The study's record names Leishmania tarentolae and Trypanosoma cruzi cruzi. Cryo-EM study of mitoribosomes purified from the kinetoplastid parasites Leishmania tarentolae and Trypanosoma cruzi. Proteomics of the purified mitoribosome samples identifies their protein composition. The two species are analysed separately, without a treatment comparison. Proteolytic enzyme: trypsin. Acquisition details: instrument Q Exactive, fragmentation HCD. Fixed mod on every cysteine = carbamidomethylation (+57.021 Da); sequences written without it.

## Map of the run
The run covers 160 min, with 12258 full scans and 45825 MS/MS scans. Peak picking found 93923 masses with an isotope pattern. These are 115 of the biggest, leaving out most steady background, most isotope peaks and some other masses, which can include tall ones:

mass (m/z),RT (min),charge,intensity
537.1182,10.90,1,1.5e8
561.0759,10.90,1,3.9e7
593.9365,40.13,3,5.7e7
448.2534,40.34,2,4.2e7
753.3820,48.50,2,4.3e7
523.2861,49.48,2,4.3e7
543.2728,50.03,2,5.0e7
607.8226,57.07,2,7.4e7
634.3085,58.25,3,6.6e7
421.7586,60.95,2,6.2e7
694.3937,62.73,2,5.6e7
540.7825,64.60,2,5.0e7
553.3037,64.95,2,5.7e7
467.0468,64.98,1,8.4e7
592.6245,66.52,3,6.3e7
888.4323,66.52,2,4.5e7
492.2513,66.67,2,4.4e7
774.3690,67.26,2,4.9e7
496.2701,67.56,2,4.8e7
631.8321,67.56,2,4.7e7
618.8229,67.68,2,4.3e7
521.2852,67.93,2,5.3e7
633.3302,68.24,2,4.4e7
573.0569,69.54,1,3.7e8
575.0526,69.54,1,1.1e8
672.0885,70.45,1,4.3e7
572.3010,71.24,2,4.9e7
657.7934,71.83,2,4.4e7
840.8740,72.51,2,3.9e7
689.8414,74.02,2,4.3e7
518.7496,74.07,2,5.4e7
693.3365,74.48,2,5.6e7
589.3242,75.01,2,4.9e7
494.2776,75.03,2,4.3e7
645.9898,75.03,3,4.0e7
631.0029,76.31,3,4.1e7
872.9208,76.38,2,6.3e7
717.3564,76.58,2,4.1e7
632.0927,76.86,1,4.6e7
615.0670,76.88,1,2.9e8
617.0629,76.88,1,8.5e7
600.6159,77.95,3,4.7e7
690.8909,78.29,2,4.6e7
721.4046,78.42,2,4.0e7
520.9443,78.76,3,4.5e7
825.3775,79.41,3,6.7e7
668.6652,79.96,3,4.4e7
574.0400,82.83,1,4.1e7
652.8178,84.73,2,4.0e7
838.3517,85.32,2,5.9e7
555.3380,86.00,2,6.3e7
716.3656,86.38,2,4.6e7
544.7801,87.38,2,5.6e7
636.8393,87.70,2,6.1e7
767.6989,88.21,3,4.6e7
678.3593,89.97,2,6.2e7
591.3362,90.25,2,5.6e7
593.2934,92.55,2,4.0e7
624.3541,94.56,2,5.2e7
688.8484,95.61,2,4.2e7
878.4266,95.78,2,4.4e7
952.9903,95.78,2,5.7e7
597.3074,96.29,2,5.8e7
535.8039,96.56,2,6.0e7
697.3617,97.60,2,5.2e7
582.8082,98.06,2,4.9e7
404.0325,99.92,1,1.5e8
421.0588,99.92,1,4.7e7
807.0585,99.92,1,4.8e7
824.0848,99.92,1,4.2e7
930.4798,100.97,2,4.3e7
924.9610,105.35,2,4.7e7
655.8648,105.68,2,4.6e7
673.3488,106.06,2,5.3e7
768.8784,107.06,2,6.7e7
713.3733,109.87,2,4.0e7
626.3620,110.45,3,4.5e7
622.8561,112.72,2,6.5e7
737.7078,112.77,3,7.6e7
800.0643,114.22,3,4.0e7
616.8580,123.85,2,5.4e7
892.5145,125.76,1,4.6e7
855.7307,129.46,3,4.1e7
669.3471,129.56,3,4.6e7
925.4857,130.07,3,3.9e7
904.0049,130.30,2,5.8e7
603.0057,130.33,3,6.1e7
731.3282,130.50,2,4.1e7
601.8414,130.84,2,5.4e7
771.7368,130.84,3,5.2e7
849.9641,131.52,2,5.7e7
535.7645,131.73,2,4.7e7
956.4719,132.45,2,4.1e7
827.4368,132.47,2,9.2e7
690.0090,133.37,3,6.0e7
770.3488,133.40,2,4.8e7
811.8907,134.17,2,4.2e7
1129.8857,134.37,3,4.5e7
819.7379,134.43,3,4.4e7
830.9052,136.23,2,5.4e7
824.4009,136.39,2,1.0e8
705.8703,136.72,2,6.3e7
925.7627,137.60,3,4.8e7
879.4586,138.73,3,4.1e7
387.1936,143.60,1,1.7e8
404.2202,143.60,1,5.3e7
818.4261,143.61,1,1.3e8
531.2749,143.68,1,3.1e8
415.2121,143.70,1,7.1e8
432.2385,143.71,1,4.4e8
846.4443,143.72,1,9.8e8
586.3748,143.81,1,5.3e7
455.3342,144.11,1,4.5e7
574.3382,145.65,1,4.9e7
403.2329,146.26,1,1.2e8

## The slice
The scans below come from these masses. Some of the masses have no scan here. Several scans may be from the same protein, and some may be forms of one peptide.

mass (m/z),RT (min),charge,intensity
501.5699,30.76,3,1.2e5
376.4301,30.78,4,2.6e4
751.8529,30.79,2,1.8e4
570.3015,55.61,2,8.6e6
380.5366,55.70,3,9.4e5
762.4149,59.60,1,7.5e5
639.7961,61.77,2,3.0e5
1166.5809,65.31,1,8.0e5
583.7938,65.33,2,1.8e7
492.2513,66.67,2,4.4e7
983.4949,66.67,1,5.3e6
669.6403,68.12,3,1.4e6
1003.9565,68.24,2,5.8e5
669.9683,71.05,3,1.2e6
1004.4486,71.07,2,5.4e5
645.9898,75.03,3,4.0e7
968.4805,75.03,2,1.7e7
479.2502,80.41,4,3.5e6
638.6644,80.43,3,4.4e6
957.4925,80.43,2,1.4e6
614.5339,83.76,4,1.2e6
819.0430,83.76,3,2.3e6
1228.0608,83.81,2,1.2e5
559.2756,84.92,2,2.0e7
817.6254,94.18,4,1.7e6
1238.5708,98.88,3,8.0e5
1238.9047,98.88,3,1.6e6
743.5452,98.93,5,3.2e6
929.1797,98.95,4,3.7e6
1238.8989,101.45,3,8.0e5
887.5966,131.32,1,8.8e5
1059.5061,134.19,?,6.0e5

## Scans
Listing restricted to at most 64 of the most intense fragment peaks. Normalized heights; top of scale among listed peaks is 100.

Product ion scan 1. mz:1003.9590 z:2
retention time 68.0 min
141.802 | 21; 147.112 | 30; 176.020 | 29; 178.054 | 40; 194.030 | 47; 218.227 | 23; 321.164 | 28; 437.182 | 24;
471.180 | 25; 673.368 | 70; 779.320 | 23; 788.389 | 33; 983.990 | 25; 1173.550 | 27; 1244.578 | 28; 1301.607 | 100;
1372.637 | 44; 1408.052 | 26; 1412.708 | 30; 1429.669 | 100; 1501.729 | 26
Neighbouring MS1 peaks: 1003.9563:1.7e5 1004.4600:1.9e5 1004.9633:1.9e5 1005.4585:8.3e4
Possible peptides: {"ASSSSSAGAGANGVDDHFLEK": "90%"}
Source protein: Uncharacterized protein (LtaPh_2719700, A0A640KKQ5)
Fragment annotation:
y1 147.11
y5 673.37
y6 788.39
y10 1173.55
y11 1244.58
y12 1301.61
y13 1372.64
y14 1429.67

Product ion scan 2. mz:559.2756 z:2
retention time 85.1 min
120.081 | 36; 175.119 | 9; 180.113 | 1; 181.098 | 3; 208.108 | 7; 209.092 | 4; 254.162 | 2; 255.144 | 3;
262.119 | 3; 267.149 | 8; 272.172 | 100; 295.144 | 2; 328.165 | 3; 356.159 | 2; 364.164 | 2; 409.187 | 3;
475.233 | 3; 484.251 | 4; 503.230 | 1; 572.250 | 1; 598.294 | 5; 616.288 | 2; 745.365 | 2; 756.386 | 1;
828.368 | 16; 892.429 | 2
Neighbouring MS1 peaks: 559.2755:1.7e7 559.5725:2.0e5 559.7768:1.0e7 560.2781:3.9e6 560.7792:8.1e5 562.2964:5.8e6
Possible peptides: {"QPFFNPDPR": "99%"}
Source protein: Uncharacterized protein (LtaPh_2719700, A0A640KKQ5)
Fragment annotation:
immonium F 120.08
y1 175.12
b2-18 208.11
b2-17 209.09
y2-18 254.16
y2-17 255.14
internal FN 262.12
internal FF-28 267.15
y2 272.17
internal FF 295.14
b3-17 356.16
internal FFN 409.19
y4 484.25
b4-17 503.23
y5 598.29
b5-18 616.29
y6 745.37
b7-18 828.37
y7 892.43

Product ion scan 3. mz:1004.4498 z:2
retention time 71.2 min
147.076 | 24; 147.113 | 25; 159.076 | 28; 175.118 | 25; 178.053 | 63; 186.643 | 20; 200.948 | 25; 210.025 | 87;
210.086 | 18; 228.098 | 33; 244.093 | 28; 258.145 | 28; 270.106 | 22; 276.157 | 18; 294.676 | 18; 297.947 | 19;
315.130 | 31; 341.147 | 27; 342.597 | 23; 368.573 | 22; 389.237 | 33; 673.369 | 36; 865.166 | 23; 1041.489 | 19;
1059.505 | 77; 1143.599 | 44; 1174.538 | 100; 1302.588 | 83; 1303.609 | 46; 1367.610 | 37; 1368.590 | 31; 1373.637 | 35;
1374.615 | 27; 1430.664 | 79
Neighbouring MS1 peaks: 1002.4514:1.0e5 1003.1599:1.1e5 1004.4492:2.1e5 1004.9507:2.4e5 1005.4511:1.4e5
Compared with scan 1, this peptide measures about 0.98 Da heavier. Recurring here: that scan's y1 and y5. Shifted by that mass: scan 1's y10 to 1174.54, y12 to 1302.59, y13 to 1373.64, y14 to 1430.66.
Possible peptides: {"ASSSSSAGAGAN(+0.98)GVDDHFLEK": "99%"}
Source protein: Uncharacterized protein (LtaPh_2719700, A0A640KKQ5)
Fragment annotation:
y1 147.11
b2 159.08
b3-18 228.10
internal GAN(+0.98) 244.09
y2-18 258.15
y2 276.16
b4-18 315.13
y3 389.24
y5 673.37
y9-18 1041.49
y9 1059.51
y10 1174.54
y12 1302.59
y13 1373.64
y14 1430.66

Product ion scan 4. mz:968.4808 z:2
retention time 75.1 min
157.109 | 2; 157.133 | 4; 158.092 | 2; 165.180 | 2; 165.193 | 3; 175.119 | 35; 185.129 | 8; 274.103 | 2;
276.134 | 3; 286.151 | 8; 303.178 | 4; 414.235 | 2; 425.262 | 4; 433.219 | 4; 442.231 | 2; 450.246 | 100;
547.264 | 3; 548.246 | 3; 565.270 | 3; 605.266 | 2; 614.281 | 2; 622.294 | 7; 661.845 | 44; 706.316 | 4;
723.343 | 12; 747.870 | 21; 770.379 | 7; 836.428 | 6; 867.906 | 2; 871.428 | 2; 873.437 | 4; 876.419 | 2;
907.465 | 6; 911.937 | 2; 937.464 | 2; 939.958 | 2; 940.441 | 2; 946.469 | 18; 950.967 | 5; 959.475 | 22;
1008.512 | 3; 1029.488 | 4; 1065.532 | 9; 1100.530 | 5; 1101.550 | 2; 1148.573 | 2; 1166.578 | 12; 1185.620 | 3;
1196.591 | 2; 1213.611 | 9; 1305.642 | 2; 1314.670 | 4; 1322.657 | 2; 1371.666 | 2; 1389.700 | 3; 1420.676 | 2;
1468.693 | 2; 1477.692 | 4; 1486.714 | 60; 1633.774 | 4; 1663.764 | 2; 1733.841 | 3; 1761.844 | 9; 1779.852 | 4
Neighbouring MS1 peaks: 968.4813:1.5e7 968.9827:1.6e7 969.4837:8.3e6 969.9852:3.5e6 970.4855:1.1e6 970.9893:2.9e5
Possible peptides: {"LAAGEGDRTGTAITGDFQR": "99%"}
Source protein: Uncharacterized protein (LtaPh_2719700, A0A640KKQ5)
Fragment annotation:
y1-18 157.11
a2 157.13
y1-17 158.09
y1 175.12
b2 185.13
internal TGD 274.10
internal FQ 276.13
y2-17 286.15
y2 303.18
a5 414.24
y3-17 433.22
b5 442.23
y3 450.25
y4-18 547.26
y4-17 548.25
y4 565.27
y5-17 605.27
b7 614.28
y5 622.29
y12(2+) 661.85
y6-17 706.32
y6 723.34
y14(2+) 747.87
b8 770.38
y7 836.43
y17-17(2+) 867.91
b9 871.43
y17(2+) 876.42
y8 907.47
y18(2+) 911.94
precursor-18(2+) 959.48
y9 1008.51
b11 1029.49
y10 1065.53
b12 1100.53
y11-18 1148.57
y11 1166.58
a13 1185.62
b13-17 1196.59
b13 1213.61
b14 1314.67
y13-17 1420.68
b16-18 1468.69
y14-17 1477.69
b16 1486.71
b17 1633.77
y16-17 1663.76
a18 1733.84
b18 1761.84

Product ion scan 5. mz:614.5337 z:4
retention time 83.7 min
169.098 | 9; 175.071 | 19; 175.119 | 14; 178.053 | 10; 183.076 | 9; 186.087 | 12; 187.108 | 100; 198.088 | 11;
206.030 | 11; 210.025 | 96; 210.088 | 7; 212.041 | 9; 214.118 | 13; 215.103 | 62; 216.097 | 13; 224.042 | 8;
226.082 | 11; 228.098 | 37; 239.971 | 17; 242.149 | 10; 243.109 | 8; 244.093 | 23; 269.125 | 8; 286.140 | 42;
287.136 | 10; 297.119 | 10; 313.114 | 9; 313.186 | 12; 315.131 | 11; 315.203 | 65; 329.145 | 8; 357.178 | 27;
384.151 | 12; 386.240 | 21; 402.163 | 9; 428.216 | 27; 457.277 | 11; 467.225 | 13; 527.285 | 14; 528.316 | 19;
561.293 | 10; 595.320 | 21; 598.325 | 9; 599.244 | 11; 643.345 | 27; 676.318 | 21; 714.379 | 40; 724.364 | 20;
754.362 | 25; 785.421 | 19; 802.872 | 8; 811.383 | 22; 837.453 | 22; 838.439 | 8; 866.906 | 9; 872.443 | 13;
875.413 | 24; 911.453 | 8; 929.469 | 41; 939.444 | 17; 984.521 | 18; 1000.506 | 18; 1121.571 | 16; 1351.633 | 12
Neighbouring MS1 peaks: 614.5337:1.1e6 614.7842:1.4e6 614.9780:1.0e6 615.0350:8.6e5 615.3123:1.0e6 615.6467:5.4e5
Possible peptides: {"ASSSSSAGAGANGVDDHFLEKYER": "99%"}
Source protein: Uncharacterized protein (LtaPh_2719700, A0A640KKQ5)
Fragment annotation:
y1 175.12
internal GAG 186.09
internal SAG-18 198.09
internal SAG 216.10
b3-18 228.10
internal GAN 243.11
y2-17 287.14
b4-18 315.13
b5-18 402.16
y3 467.23
y8(2+) 561.29
y4 595.32
y10(2+) 676.32
y5 724.36
y12(2+) 754.36
y13-17(2+) 802.87
y13(2+) 811.38
y6 837.45
y15-17(2+) 866.91
y15(2+) 875.41
y17(2+) 939.44
y7 984.52
y8 1121.57
y10 1351.63

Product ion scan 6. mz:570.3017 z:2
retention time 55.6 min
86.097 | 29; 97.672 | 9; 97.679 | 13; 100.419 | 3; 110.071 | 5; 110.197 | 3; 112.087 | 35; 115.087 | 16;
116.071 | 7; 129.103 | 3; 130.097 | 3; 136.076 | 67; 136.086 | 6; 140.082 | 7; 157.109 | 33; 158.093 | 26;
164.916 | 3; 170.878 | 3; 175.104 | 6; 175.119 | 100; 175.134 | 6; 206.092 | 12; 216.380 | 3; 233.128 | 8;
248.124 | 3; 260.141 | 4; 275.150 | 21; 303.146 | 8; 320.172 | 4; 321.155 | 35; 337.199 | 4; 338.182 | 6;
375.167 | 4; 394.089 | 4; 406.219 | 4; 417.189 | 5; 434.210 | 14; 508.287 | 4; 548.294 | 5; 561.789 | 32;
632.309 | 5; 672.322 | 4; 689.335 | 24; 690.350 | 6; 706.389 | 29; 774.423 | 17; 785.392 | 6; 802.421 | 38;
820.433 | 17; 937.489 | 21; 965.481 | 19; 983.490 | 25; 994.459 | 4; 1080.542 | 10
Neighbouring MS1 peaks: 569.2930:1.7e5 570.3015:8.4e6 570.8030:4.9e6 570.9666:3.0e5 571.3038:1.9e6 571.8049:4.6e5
Possible peptides: {"RYNPTGLYR": "99%"}
Source protein: Uncharacterized protein (LtaPh_2719700, A0A640KKQ5)
Fragment annotation:
immonium L/I 86.10
immonium R-17 112.09
immonium Y 136.08
y1-18 157.11
y1-17 158.09
y1 175.12
b2-17 303.15
b2 320.17
y2-17 321.16
y2 338.18
internal YNP 375.17
a3 406.22
b3-17 417.19
b3 434.21
y4 508.29
precursor-17(2+) 561.79
b5 632.31
b6 689.34
y6 706.39
a7 774.42
b7-17 785.39
b7 802.42
y7 820.43
a8 937.49
b8 965.48
y8 983.49

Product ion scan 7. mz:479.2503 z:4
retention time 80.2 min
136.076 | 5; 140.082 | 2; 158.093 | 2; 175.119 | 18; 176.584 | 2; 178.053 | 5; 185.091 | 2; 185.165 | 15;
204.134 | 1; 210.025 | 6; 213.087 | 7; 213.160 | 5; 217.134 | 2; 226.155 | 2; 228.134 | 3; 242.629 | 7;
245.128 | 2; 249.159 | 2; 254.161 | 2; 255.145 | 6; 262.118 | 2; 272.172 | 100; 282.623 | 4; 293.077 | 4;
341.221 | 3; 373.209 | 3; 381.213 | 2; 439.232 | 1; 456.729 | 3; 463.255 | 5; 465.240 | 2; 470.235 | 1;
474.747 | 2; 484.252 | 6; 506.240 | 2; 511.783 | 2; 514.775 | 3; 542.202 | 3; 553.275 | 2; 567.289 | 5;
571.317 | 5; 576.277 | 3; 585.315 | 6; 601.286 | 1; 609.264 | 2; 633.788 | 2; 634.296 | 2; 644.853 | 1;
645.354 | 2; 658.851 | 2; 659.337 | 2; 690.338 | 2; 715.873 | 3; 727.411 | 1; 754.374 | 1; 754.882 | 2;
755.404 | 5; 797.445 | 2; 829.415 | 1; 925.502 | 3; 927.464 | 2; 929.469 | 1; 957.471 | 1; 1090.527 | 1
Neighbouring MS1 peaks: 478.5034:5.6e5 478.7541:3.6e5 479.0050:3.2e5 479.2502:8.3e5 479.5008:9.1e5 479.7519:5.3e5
Against scan 2, this peptide measures about 796.44 Da heavier. The peaks in common include that scan's y1, y2 and y4.
Possible peptides: {"IVQYHRQPFFNPDPR": "99%"}
Source protein: Uncharacterized protein (LtaPh_2719700, A0A640KKQ5)
Fragment annotation:
immonium Y 136.08
y1-17 158.09
y1 175.12
internal PD-28 185.09
a2 185.17
internal PD 213.09
b2 213.16
internal PF-28 217.13
internal VQ 228.13
y4(2+) 242.63
internal PF 245.13
y2-18 254.16
y2-17 255.15
internal FN 262.12
y2 272.17
b3 341.22
b7(2+) 463.26
precursor-18(4+) 474.75
y4 484.25
internal PFFN 506.24
b8(2+) 511.78
b9(2+) 585.32
b10(2+) 658.85
b11(2+) 715.87
b6 797.45
b7 925.50

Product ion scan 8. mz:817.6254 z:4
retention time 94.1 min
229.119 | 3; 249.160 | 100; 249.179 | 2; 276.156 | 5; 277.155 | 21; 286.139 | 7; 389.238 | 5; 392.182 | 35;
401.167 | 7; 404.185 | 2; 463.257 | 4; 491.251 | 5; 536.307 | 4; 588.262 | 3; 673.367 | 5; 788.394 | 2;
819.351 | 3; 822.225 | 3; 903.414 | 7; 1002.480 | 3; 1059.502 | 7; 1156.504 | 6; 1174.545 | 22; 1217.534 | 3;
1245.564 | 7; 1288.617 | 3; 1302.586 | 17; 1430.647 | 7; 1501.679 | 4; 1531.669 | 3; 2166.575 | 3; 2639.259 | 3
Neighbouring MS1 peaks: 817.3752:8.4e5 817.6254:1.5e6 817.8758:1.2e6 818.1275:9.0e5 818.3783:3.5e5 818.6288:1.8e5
Possible peptides: {"YIDVADPNNEKASSSSSAGAGAN(+0.98)GVDDHFLEK picked at isotope +1": "90%"}
Source protein: Uncharacterized protein (LtaPh_2719700, A0A640KKQ5)
Fragment annotation:
internal ID 229.12
a2 249.16
y2 276.16
b2 277.16
internal DVA 286.14
y3 389.24
b3 392.18
internal DVAD 401.17
b4 491.25
y4 536.31
y18(3+) 588.26
y5 673.37
y6 788.39
y7 903.41
y8 1002.48
y9 1059.50
y10 1174.55
y11 1245.56
y12 1302.59
y14 1430.65
y15 1501.68

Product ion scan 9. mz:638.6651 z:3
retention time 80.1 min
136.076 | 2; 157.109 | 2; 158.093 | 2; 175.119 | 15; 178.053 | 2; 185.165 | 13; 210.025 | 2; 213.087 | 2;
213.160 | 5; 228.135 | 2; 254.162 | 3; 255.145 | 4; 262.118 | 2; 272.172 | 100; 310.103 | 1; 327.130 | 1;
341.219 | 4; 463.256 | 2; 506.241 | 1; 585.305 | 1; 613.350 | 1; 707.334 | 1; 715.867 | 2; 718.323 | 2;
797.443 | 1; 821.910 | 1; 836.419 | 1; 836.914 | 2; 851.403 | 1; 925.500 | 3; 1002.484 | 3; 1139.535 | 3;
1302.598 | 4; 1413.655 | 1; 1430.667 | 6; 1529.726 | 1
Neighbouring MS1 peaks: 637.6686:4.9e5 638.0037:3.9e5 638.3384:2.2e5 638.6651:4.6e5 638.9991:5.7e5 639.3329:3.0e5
Same neutral mass as scan 7, at another charge and at about the same time. Shared peaks include that scan's b2, b3, b6, b7, b7(2+), b11(2+), y1 and y2.
Possible peptides: {"IVQYHRQPFFNPDPR": "99%"}
Source protein: Uncharacterized protein (LtaPh_2719700, A0A640KKQ5)
Fragment annotation:
immonium Y 136.08
y1-18 157.11
y1-17 158.09
y1 175.12
a2 185.17
internal PD 213.09
b2 213.16
internal VQ 228.14
y2-18 254.16
y2-17 255.15
internal FN 262.12
y2 272.17
internal NPD 327.13
b3 341.22
b7(2+) 463.26
internal PFFN 506.24
b11(2+) 715.87
internal PFFNPD 718.32
b6 797.44
b13(2+) 821.91
b7 925.50

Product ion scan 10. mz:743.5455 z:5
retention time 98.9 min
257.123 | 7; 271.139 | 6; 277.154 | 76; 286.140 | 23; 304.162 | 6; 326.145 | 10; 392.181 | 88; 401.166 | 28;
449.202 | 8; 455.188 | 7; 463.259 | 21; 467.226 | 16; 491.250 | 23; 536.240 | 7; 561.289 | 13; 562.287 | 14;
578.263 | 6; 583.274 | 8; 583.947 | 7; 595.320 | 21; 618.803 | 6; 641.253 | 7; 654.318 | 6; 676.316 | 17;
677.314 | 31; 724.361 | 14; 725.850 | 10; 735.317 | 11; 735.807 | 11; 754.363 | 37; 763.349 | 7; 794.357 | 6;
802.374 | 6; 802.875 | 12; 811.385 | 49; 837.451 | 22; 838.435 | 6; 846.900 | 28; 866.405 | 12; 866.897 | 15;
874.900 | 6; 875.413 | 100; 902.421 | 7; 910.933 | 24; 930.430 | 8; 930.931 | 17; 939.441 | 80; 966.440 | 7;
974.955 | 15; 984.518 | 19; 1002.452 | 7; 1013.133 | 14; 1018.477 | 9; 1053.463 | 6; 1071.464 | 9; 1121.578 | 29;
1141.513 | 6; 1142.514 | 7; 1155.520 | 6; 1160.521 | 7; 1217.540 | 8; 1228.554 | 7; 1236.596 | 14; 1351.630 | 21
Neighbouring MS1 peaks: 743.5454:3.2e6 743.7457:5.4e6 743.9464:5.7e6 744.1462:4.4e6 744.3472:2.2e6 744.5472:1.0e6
Relative to scan 5, the neutral mass is about 1258.59 Da heavier. Shared peaks include scan 5's y8, y8(2+), y10, y10(2+), y12(2+), y13(2+), y15(2+) and y17(2+).
Possible peptides: {"YIDVADPNNEKASSSSSAGAGANGVDDHFLEKYER": "99%"}
Source protein: Uncharacterized protein (LtaPh_2719700, A0A640KKQ5)
Fragment annotation:
internal AGAG 257.12
internal NGV 271.14
b2 277.15
internal DVA 286.14
y2 304.16
internal PNN 326.15
b3 392.18
internal DVAD 401.17
internal PNNE 455.19
y3 467.23
b4 491.25
y8(2+) 561.29
b5 562.29
y15(3+) 583.95
y4 595.32
y9(2+) 618.80
internal PNNEKA 654.32
y10(2+) 676.32
b6 677.31
y5 724.36
y11(2+) 725.85
y12(2+) 754.36
y13-18(2+) 802.37
y13-17(2+) 802.88
y13(2+) 811.39
y6 837.45
y14(2+) 846.90
y15-18(2+) 866.41
y15-17(2+) 866.90
y15(2+) 875.41
y16-17(2+) 902.42
y16(2+) 910.93
y17-18(2+) 930.43
y17-17(2+) 930.93
y17(2+) 939.44
y18-17(2+) 966.44
y18(2+) 974.96
y7 984.52
b9 1002.45
y29(3+) 1013.13
y19(2+) 1018.48
y8 1121.58
y9 1236.60
y10 1351.63

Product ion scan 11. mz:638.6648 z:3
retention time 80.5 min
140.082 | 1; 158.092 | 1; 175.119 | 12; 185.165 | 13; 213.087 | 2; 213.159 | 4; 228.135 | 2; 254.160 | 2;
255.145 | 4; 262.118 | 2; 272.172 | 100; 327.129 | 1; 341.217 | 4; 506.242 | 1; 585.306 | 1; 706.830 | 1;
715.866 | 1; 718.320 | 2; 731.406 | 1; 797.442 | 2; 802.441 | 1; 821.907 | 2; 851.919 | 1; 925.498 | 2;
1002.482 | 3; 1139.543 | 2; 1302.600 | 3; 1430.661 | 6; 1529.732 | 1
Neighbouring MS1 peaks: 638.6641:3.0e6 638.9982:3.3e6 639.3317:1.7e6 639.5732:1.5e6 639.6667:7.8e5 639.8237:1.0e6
The same neutral mass as scan 7, at another charge and at about the same time. The peaks in common include that scan's b2, b3, b6, b7, b11(2+), y1 and y2.
Possible peptides: {"IVQYHRQPFFNPDPR": "99%"}
Source protein: Uncharacterized protein (LtaPh_2719700, A0A640KKQ5)
Fragment annotation:
y1-17 158.09
y1 175.12
a2 185.17
internal PD 213.09
b2 213.16
internal VQ 228.14
y2-18 254.16
y2-17 255.15
internal FN 262.12
y2 272.17
internal NPD 327.13
b3 341.22
internal PFFN 506.24
b11(2+) 715.87
internal PFFNPD 718.32
b6 797.44
b13(2+) 821.91
b7 925.50

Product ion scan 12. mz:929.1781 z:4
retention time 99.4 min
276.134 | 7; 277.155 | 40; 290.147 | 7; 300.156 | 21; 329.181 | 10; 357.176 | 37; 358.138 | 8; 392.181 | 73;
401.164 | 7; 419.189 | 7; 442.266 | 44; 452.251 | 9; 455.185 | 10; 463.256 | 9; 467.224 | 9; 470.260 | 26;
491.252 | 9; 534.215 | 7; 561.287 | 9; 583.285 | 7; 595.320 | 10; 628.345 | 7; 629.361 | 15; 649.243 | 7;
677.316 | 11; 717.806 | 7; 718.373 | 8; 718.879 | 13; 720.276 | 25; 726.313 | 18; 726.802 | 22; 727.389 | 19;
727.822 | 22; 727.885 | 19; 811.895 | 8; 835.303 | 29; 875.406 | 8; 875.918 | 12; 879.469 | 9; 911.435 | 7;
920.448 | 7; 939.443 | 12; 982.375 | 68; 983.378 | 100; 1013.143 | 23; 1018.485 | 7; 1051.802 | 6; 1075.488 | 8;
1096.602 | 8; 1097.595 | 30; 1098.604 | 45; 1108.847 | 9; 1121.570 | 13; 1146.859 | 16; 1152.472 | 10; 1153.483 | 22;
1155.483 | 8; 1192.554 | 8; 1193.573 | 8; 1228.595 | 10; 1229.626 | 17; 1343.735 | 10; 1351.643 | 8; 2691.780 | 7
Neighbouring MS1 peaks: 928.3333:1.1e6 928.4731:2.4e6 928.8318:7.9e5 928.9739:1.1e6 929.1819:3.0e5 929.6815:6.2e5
The same neutral mass as scan 10, at another charge and at about the same time. The peaks in common include scan 10's y4, y8, y8(2+), y10, y15(2+), y17(2+), y19(2+) and y29(3+).
Possible peptides: {"YIDVADPNNEKASSSSSAGAGANGVDDHFLEKYER": "90%"}
Source protein: Uncharacterized protein (LtaPh_2719700, A0A640KKQ5)
Fragment annotation:
b2 277.16
internal EKA 329.18
internal NNE 358.14
b3 392.18
internal DVAD 401.16
a4 463.26
y3 467.22
b4 491.25
y8(2+) 561.29
internal PNNEK 583.29
y4 595.32
b6 677.32
y15(2+) 875.41
y17(2+) 939.44
y29(3+) 1013.14
y19(2+) 1018.49
y8 1121.57
y23(2+) 1192.55
y10 1351.64

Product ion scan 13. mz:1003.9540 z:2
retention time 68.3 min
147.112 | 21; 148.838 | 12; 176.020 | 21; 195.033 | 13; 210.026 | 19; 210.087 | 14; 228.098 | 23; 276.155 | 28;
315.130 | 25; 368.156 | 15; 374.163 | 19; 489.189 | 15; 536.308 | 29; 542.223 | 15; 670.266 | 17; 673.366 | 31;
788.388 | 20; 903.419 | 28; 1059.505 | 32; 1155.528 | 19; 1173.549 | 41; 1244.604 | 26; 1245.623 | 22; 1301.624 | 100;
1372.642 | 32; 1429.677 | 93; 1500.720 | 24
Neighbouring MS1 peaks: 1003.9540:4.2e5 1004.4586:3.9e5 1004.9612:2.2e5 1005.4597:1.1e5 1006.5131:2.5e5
The same precursor as scan 1 and at about the same time. The peaks in common include that scan's y1, y5, y6, y10, y11, y12, y13 and y14.
Possible peptides: {"ASSSSSAGAGANGVDDHFLEK": "99%"}
Source protein: Uncharacterized protein (LtaPh_2719700, A0A640KKQ5)
Fragment annotation:
y1 147.11
b3-18 228.10
y2 276.16
b4-18 315.13
b6-18 489.19
y4 536.31
y5 673.37
y6 788.39
y7 903.42
y9 1059.51
y10-18 1155.53
y10 1173.55
y11 1244.60
y12 1301.62
y13 1372.64
y14 1429.68
y15 1500.72

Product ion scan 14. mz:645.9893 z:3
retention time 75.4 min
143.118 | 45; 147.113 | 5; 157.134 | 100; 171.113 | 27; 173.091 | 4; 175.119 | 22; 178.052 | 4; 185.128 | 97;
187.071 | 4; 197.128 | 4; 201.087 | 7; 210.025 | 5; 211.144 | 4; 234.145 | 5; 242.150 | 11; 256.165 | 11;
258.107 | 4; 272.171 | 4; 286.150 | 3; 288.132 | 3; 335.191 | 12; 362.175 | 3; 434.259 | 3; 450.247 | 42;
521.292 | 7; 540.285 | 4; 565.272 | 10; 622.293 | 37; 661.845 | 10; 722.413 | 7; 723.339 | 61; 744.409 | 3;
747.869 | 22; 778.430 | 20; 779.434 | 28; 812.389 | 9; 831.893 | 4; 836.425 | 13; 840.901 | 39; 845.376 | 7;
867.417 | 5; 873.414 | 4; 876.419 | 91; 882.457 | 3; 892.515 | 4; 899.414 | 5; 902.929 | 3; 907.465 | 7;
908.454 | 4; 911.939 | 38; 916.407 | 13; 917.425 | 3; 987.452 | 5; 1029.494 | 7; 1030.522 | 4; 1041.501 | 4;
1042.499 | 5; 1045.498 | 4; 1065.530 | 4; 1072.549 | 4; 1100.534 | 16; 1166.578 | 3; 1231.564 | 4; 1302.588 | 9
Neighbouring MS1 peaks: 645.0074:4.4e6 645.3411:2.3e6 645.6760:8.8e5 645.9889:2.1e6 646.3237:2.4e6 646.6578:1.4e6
The same neutral mass as scan 4, in a different charge state and at about the same time. The peaks in common include scan 4's y7, y8, y10, y11, y12(2+), y14(2+), y17(2+) and y18(2+).
Possible peptides: {"LAAGEGDRTGTAITGDFQR": "99%"}
Source protein: Uncharacterized protein (LtaPh_2719700, A0A640KKQ5)
Fragment annotation:
a2 157.13
internal TA 173.09
y1 175.12
b2 185.13
internal GE 187.07
b3 256.17
internal AGE 258.11
y2-17 286.15
y6(2+) 362.18
y3 450.25
y4 565.27
y5 622.29
y12(2+) 661.85
y6 723.34
y14(2+) 747.87
y15(2+) 812.39
y16-18(2+) 831.89
y7 836.43
y16(2+) 840.90
y17-18(2+) 867.42
y17(2+) 876.42
y18-18(2+) 902.93
y8 907.47
y18(2+) 911.94
b11 1029.49
y10 1065.53
b12 1100.53
y11 1166.58
Likely also present: GLAENEKNANIGSLSVTSK, charge 3, m/z 644.67; its peaks: y1 147.11, b2 171.11, y2 234.15, b3 242.15, y3 335.19, y4 434.26, y5 521.29, y8 778.43, b10 1041.50

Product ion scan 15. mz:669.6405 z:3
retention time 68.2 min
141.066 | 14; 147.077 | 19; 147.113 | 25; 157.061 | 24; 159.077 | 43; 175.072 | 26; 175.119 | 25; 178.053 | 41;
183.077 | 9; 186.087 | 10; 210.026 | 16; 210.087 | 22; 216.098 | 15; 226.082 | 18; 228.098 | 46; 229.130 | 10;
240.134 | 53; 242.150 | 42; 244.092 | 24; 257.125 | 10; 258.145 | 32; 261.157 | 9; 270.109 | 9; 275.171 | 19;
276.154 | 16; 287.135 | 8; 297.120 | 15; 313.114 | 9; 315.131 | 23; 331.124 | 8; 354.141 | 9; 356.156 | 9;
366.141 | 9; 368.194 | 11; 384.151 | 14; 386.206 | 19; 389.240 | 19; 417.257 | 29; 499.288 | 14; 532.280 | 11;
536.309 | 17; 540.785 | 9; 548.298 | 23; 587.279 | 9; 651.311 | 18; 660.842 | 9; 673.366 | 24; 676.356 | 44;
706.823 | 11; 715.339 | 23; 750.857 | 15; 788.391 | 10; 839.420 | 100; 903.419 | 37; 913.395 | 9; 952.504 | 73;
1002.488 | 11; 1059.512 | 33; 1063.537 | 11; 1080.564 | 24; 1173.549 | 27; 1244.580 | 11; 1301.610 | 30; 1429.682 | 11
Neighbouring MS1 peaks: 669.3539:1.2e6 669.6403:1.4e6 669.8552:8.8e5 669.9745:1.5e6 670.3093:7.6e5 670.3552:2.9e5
The same neutral mass as scan 1, at another charge and at about the same time. Recurring here: scan 1's y1, y5, y6, y10, y11, y12 and y14.
Possible peptides: {"ASSSSSAGAGANGVDDHFLEK": "99%"}
Source protein: Uncharacterized protein (LtaPh_2719700, A0A640KKQ5)
Fragment annotation:
b2-18 141.07
y1 147.11
b2 159.08
internal GAG 186.09
internal SAG 216.10
b3-18 228.10
internal AGAG 257.13
y2-18 258.15
y2 276.15
internal SAGA 287.14
b4-18 315.13
y3 389.24
y4 536.31
y10(2+) 587.28
y12(2+) 651.31
y5 673.37
y14-17(2+) 706.82
y14(2+) 715.34
y15(2+) 750.86
y6 788.39
y7 903.42
y8 1002.49
y9 1059.51
y10 1173.55
y11 1244.58
y12 1301.61
y14 1429.68

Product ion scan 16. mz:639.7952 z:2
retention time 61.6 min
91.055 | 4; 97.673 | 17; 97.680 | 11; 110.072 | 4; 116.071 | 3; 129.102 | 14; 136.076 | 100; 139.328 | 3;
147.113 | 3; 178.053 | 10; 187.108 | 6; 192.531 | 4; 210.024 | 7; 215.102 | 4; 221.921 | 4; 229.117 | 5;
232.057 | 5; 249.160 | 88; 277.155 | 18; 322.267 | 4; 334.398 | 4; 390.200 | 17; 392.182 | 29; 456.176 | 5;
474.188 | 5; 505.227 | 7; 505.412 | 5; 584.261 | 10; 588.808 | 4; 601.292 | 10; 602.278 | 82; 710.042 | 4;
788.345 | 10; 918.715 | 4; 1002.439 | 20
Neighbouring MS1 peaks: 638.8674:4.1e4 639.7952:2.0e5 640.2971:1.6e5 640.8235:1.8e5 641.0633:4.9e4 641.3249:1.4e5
Possible peptides: {"YIDVADPN(+0.98)NEK": "98%"}
Source protein: Uncharacterized protein (LtaPh_2719700, A0A640KKQ5)
Fragment annotation:
y1-18 129.10
immonium Y 136.08
y1 147.11
internal DV-28 187.11
internal DV 215.10
internal ID 229.12
a2 249.16
b2 277.16
y3 390.20
b3 392.18
internal PN(+0.98)NE 456.18
y4 505.23
y5 602.28
y7 788.35
y9 1002.44

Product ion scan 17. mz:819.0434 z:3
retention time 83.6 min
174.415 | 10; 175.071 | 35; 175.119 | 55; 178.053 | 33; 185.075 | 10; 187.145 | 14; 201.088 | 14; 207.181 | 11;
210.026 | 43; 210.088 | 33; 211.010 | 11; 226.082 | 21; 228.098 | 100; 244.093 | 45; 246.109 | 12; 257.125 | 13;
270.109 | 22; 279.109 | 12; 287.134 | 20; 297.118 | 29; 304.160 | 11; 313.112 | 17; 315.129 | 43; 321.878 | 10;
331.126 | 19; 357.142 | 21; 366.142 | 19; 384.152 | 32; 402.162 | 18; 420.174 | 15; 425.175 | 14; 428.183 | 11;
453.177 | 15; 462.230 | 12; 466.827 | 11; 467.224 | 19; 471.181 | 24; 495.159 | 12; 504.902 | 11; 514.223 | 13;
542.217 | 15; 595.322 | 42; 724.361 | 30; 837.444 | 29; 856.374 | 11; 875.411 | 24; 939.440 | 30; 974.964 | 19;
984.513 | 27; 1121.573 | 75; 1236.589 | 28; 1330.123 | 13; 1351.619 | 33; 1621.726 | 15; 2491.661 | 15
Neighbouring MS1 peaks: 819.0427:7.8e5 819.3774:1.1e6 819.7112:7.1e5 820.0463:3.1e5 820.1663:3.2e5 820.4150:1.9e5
The same neutral mass as scan 5, in a different charge state and at about the same time. Recurring here: that scan's y4, y5, y6, y7, y8, y10, y15(2+) and y17(2+).
Possible peptides: {"ASSSSSAGAGANGVDDHFLEKYER": "99%"}
Source protein: Uncharacterized protein (LtaPh_2719700, A0A640KKQ5)
Fragment annotation:
internal SS 175.07
y1 175.12
b3-18 228.10
b3 246.11
internal AGAG 257.13
y2-17 287.13
y2 304.16
b4-18 315.13
b5-18 402.16
b5 420.17
y3 467.22
y4 595.32
y5 724.36
y6 837.44
y15(2+) 875.41
y17(2+) 939.44
y18(2+) 974.96
y7 984.51
y8 1121.57
y9 1236.59
y10 1351.62

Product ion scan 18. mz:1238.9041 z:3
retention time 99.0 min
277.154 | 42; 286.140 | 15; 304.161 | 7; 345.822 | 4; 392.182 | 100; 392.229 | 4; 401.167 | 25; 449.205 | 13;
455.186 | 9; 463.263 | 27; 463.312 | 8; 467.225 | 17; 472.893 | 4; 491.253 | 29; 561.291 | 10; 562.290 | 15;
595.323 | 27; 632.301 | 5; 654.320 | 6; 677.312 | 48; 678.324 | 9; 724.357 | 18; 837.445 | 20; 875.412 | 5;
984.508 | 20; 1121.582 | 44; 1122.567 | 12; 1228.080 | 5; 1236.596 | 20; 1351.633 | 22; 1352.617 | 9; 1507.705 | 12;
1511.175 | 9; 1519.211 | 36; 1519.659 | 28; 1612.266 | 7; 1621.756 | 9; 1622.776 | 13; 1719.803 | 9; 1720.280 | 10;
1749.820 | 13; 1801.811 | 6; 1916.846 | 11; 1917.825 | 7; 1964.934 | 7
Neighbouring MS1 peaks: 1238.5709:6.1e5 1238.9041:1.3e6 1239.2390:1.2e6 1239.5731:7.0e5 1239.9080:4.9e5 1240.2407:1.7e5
Possible peptides: {"YIDVADPNNEKASSSSSAGAGANGVDDHFLEKYER picked at isotope +1": "99%"}
Source protein: Uncharacterized protein (LtaPh_2719700, A0A640KKQ5)
Fragment annotation:
b2 277.15
internal DVA 286.14
y2 304.16
b3 392.18
internal DVAD 401.17
internal PNNE 455.19
y3 467.23
b4 491.25
y8(2+) 561.29
b5 562.29
y4 595.32
internal PNNEKA 654.32
b6 677.31
y5 724.36
y6 837.45
y15(2+) 875.41
y7 984.51
y8 1121.58
y24(2+) 1228.08
y9 1236.60
y10 1351.63
y12 1507.71
y29(2+) 1519.21
y13 1621.76
y15 1749.82

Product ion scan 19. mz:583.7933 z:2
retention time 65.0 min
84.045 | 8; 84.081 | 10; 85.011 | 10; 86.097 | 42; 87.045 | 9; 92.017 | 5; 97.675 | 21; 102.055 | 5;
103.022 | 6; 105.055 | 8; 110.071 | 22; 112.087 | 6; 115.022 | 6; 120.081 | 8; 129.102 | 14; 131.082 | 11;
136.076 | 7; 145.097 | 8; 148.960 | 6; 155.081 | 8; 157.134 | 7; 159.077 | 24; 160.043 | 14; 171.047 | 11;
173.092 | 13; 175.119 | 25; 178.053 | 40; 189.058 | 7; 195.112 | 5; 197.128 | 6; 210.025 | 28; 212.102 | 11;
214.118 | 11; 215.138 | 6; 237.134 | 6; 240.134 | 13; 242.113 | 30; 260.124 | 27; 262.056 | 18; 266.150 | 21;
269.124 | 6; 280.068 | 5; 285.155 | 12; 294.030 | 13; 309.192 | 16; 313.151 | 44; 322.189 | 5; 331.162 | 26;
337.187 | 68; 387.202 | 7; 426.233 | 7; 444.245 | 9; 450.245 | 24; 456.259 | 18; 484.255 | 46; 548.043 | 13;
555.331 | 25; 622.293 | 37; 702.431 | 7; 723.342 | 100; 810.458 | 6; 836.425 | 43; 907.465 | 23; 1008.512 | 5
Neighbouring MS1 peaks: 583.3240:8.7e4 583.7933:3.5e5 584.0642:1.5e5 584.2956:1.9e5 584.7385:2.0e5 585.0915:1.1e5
Relative to scan 14, this peptide measures about 769.37 Da lighter. Shared peaks include scan 14's y1, y3, y5, y6, y7 and y8. Moved by the same mass: that scan's b11 to 260.12 (b3 here), b12 to 331.16 (b4 here).
Possible peptides: {"TGTAITGDFQR": "99%"}
Source protein: Uncharacterized protein (LtaPh_2719700, A0A640KKQ5)
Fragment annotation:
immonium Q-17 84.05
immonium L/I 86.10
immonium R-17 112.09
immonium F 120.08
a2 131.08
internal TA-28 145.10
internal TA-18 155.08
b2 159.08
internal TA 173.09
y1 175.12
internal IT-18 197.13
internal IT 215.14
b3-18 242.11
b3 260.12
b4-18 313.15
b4 331.16
b5-18 426.23
b5 444.25
y3 450.25
y5 622.29
y6 723.34
y7 836.43
y8 907.47
y9 1008.51

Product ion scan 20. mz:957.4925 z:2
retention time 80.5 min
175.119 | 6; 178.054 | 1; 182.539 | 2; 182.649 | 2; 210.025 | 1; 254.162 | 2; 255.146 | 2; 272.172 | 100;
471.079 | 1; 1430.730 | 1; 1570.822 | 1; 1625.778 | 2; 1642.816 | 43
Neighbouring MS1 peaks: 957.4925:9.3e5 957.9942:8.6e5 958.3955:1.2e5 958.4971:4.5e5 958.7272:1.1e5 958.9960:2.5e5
Possible peptides: {"IVQYHRQPFFNPDPR": "60%"}
Source protein: Uncharacterized protein (LtaPh_2719700, A0A640KKQ5), if the peptide is right
Fragment annotation:
y1 175.12
y2-18 254.16
y2-17 255.15
y2 272.17
b11 1430.73
b13-17 1625.78
b13 1642.82

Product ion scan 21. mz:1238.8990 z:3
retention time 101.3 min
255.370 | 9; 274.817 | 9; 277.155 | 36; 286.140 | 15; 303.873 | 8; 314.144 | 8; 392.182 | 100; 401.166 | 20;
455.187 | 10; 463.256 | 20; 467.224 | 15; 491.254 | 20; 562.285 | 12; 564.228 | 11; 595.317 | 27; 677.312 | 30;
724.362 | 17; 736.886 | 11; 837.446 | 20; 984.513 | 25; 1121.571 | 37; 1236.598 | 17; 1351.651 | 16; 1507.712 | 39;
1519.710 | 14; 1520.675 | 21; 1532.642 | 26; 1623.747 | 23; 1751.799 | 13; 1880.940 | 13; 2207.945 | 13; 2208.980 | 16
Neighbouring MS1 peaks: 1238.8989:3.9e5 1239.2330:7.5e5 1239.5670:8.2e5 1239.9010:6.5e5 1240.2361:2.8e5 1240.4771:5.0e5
Relative to scan 10, the neutral mass is about 0.98 Da heavier. The peaks in common include that scan's b6, y3, y4, y5, y6, y7, y8 and y9.
Possible peptides: {"YIDVADPNNEKASSSSSAGAGAN(+0.98)GVDDHFLEKYER": "85%"}
Source protein: Uncharacterized protein (LtaPh_2719700, A0A640KKQ5)
Fragment annotation:
b2 277.16
internal DVA 286.14
b3 392.18
internal DVAD 401.17
internal PNNE 455.19
a4 463.26
y3 467.22
b4 491.25
b5 562.29
y4 595.32
b6 677.31
y5 724.36
y6 837.45
y7 984.51
y8 1121.57
y9 1236.60
y12 1507.71
b23 2207.95

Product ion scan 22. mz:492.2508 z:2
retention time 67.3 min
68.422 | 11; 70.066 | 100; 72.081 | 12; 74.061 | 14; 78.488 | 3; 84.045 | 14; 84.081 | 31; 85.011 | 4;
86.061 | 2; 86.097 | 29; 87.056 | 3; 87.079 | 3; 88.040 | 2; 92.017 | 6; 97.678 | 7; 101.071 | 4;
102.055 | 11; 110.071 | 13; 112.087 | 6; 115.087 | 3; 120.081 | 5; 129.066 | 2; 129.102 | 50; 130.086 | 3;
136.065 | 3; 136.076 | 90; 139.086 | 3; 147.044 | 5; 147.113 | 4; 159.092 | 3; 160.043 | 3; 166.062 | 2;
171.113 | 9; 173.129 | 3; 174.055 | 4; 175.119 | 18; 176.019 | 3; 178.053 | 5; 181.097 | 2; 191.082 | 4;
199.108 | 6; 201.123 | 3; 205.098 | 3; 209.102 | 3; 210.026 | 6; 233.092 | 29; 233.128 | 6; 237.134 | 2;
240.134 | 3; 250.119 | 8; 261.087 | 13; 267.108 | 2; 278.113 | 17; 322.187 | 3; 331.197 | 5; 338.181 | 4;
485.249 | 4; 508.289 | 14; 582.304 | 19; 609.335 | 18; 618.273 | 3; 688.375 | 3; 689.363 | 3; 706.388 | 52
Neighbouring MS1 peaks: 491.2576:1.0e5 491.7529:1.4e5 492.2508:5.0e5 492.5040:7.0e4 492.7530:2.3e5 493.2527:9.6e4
Relative to scan 6, the neutral mass is about 156.10 Da lighter. The peaks in common include scan 6's y1, y2, y4 and y6. Moved by the same mass: that scan's b3 to 278.11 (b2 here).
Possible peptides: {"YNPTGLYR": "99%"}
Source protein: Uncharacterized protein (LtaPh_2719700, A0A640KKQ5)
Fragment annotation:
immonium P 70.07
immonium T 74.06
immonium L/I 86.10
immonium N 87.06
immonium R-17 112.09
immonium Y 136.08
internal GL 171.11
y1 175.12
internal PT-18 181.10
internal PT 199.11
a2 250.12
b2-17 261.09
b2 278.11
y2 338.18
y4 508.29
y5 609.34
y6-18 688.38
y6-17 689.36
y6 706.39

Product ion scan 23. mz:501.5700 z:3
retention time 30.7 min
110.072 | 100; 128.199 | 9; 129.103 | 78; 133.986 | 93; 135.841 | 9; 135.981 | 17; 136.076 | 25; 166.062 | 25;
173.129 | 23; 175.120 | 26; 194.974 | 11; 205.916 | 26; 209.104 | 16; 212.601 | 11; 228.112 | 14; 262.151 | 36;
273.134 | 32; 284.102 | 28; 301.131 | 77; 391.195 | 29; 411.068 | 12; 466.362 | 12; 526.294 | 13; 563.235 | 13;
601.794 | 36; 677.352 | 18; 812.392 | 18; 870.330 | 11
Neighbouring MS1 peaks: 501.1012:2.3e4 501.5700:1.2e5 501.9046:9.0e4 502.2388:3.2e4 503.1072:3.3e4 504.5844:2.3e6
Possible peptides: {"YHGPERTVGDESR": "90%"}
Source protein: Uncharacterized protein (LtaPh_2719700, A0A640KKQ5)
Fragment annotation:
immonium H 110.07
immonium Y 136.08
y1 175.12
y2 262.15
a2 273.13
b2 301.13
y3 391.20
y11(2+) 601.79

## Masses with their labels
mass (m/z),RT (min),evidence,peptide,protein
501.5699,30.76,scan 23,YHGPERTVGDESR,Uncharacterized protein (A0A640KKQ5)
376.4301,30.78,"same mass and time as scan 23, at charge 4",YHGPERTVGDESR,Uncharacterized protein (A0A640KKQ5)
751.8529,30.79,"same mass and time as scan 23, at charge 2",YHGPERTVGDESR,Uncharacterized protein (A0A640KKQ5)
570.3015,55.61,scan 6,RYNPTGLYR,Uncharacterized protein (A0A640KKQ5)
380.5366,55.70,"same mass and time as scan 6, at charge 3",RYNPTGLYR,Uncharacterized protein (A0A640KKQ5)
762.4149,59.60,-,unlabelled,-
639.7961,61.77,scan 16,YIDVADPN(+0.98)NEK,Uncharacterized protein (A0A640KKQ5)
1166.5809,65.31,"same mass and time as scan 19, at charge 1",TGTAITGDFQR,Uncharacterized protein (A0A640KKQ5)
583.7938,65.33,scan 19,TGTAITGDFQR,Uncharacterized protein (A0A640KKQ5)
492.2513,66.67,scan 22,YNPTGLYR,Uncharacterized protein (A0A640KKQ5)
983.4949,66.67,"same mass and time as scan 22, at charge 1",YNPTGLYR,Uncharacterized protein (A0A640KKQ5)
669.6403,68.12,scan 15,ASSSSSAGAGANGVDDHFLEK,Uncharacterized protein (A0A640KKQ5)
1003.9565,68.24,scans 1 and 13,ASSSSSAGAGANGVDDHFLEK,Uncharacterized protein (A0A640KKQ5)
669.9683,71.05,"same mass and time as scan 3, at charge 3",ASSSSSAGAGAN(+0.98)GVDDHFLEK,Uncharacterized protein (A0A640KKQ5)
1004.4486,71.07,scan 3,ASSSSSAGAGAN(+0.98)GVDDHFLEK,Uncharacterized protein (A0A640KKQ5)
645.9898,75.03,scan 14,LAAGEGDRTGTAITGDFQR,Uncharacterized protein (A0A640KKQ5)
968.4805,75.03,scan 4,LAAGEGDRTGTAITGDFQR,Uncharacterized protein (A0A640KKQ5)
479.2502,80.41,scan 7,IVQYHRQPFFNPDPR,Uncharacterized protein (A0A640KKQ5)
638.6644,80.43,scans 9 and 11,IVQYHRQPFFNPDPR,Uncharacterized protein (A0A640KKQ5)
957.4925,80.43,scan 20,IVQYHRQPFFNPDPR (uncertain),"Uncharacterized protein (A0A640KKQ5), if the peptide is right"
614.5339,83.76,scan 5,ASSSSSAGAGANGVDDHFLEKYER,Uncharacterized protein (A0A640KKQ5)
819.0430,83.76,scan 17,ASSSSSAGAGANGVDDHFLEKYER,Uncharacterized protein (A0A640KKQ5)
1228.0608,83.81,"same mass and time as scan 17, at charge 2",ASSSSSAGAGANGVDDHFLEKYER,Uncharacterized protein (A0A640KKQ5)
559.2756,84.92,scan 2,QPFFNPDPR,Uncharacterized protein (A0A640KKQ5)
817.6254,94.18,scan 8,YIDVADPNNEKASSSSSAGAGAN(+0.98)GVDDHFLEK picked at isotope +1,Uncharacterized protein (A0A640KKQ5)
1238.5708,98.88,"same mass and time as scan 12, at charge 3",YIDVADPNNEKASSSSSAGAGANGVDDHFLEKYER,Uncharacterized protein (A0A640KKQ5)
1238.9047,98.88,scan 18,YIDVADPNNEKASSSSSAGAGANGVDDHFLEKYER picked at isotope +1,Uncharacterized protein (A0A640KKQ5)
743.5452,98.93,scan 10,YIDVADPNNEKASSSSSAGAGANGVDDHFLEKYER,Uncharacterized protein (A0A640KKQ5)
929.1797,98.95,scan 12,YIDVADPNNEKASSSSSAGAGANGVDDHFLEKYER,Uncharacterized protein (A0A640KKQ5)
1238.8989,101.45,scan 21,YIDVADPNNEKASSSSSAGAGAN(+0.98)GVDDHFLEKYER,Uncharacterized protein (A0A640KKQ5)
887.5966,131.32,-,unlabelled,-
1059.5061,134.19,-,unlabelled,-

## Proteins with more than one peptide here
- Scans 1, 2, 3, 4, 5, 6, 7, 8, 9, 10, 11, 12, 13, 14, 15, 16, 17, 18, 19, 21, 22 and 23: 12 peptides of Uncharacterized protein (LtaPh_2719700, A0A640KKQ5). These scans cover residues 938-956, 959-973 and 1000-1056 of its 1249 residues. Scan 20 may belong here too.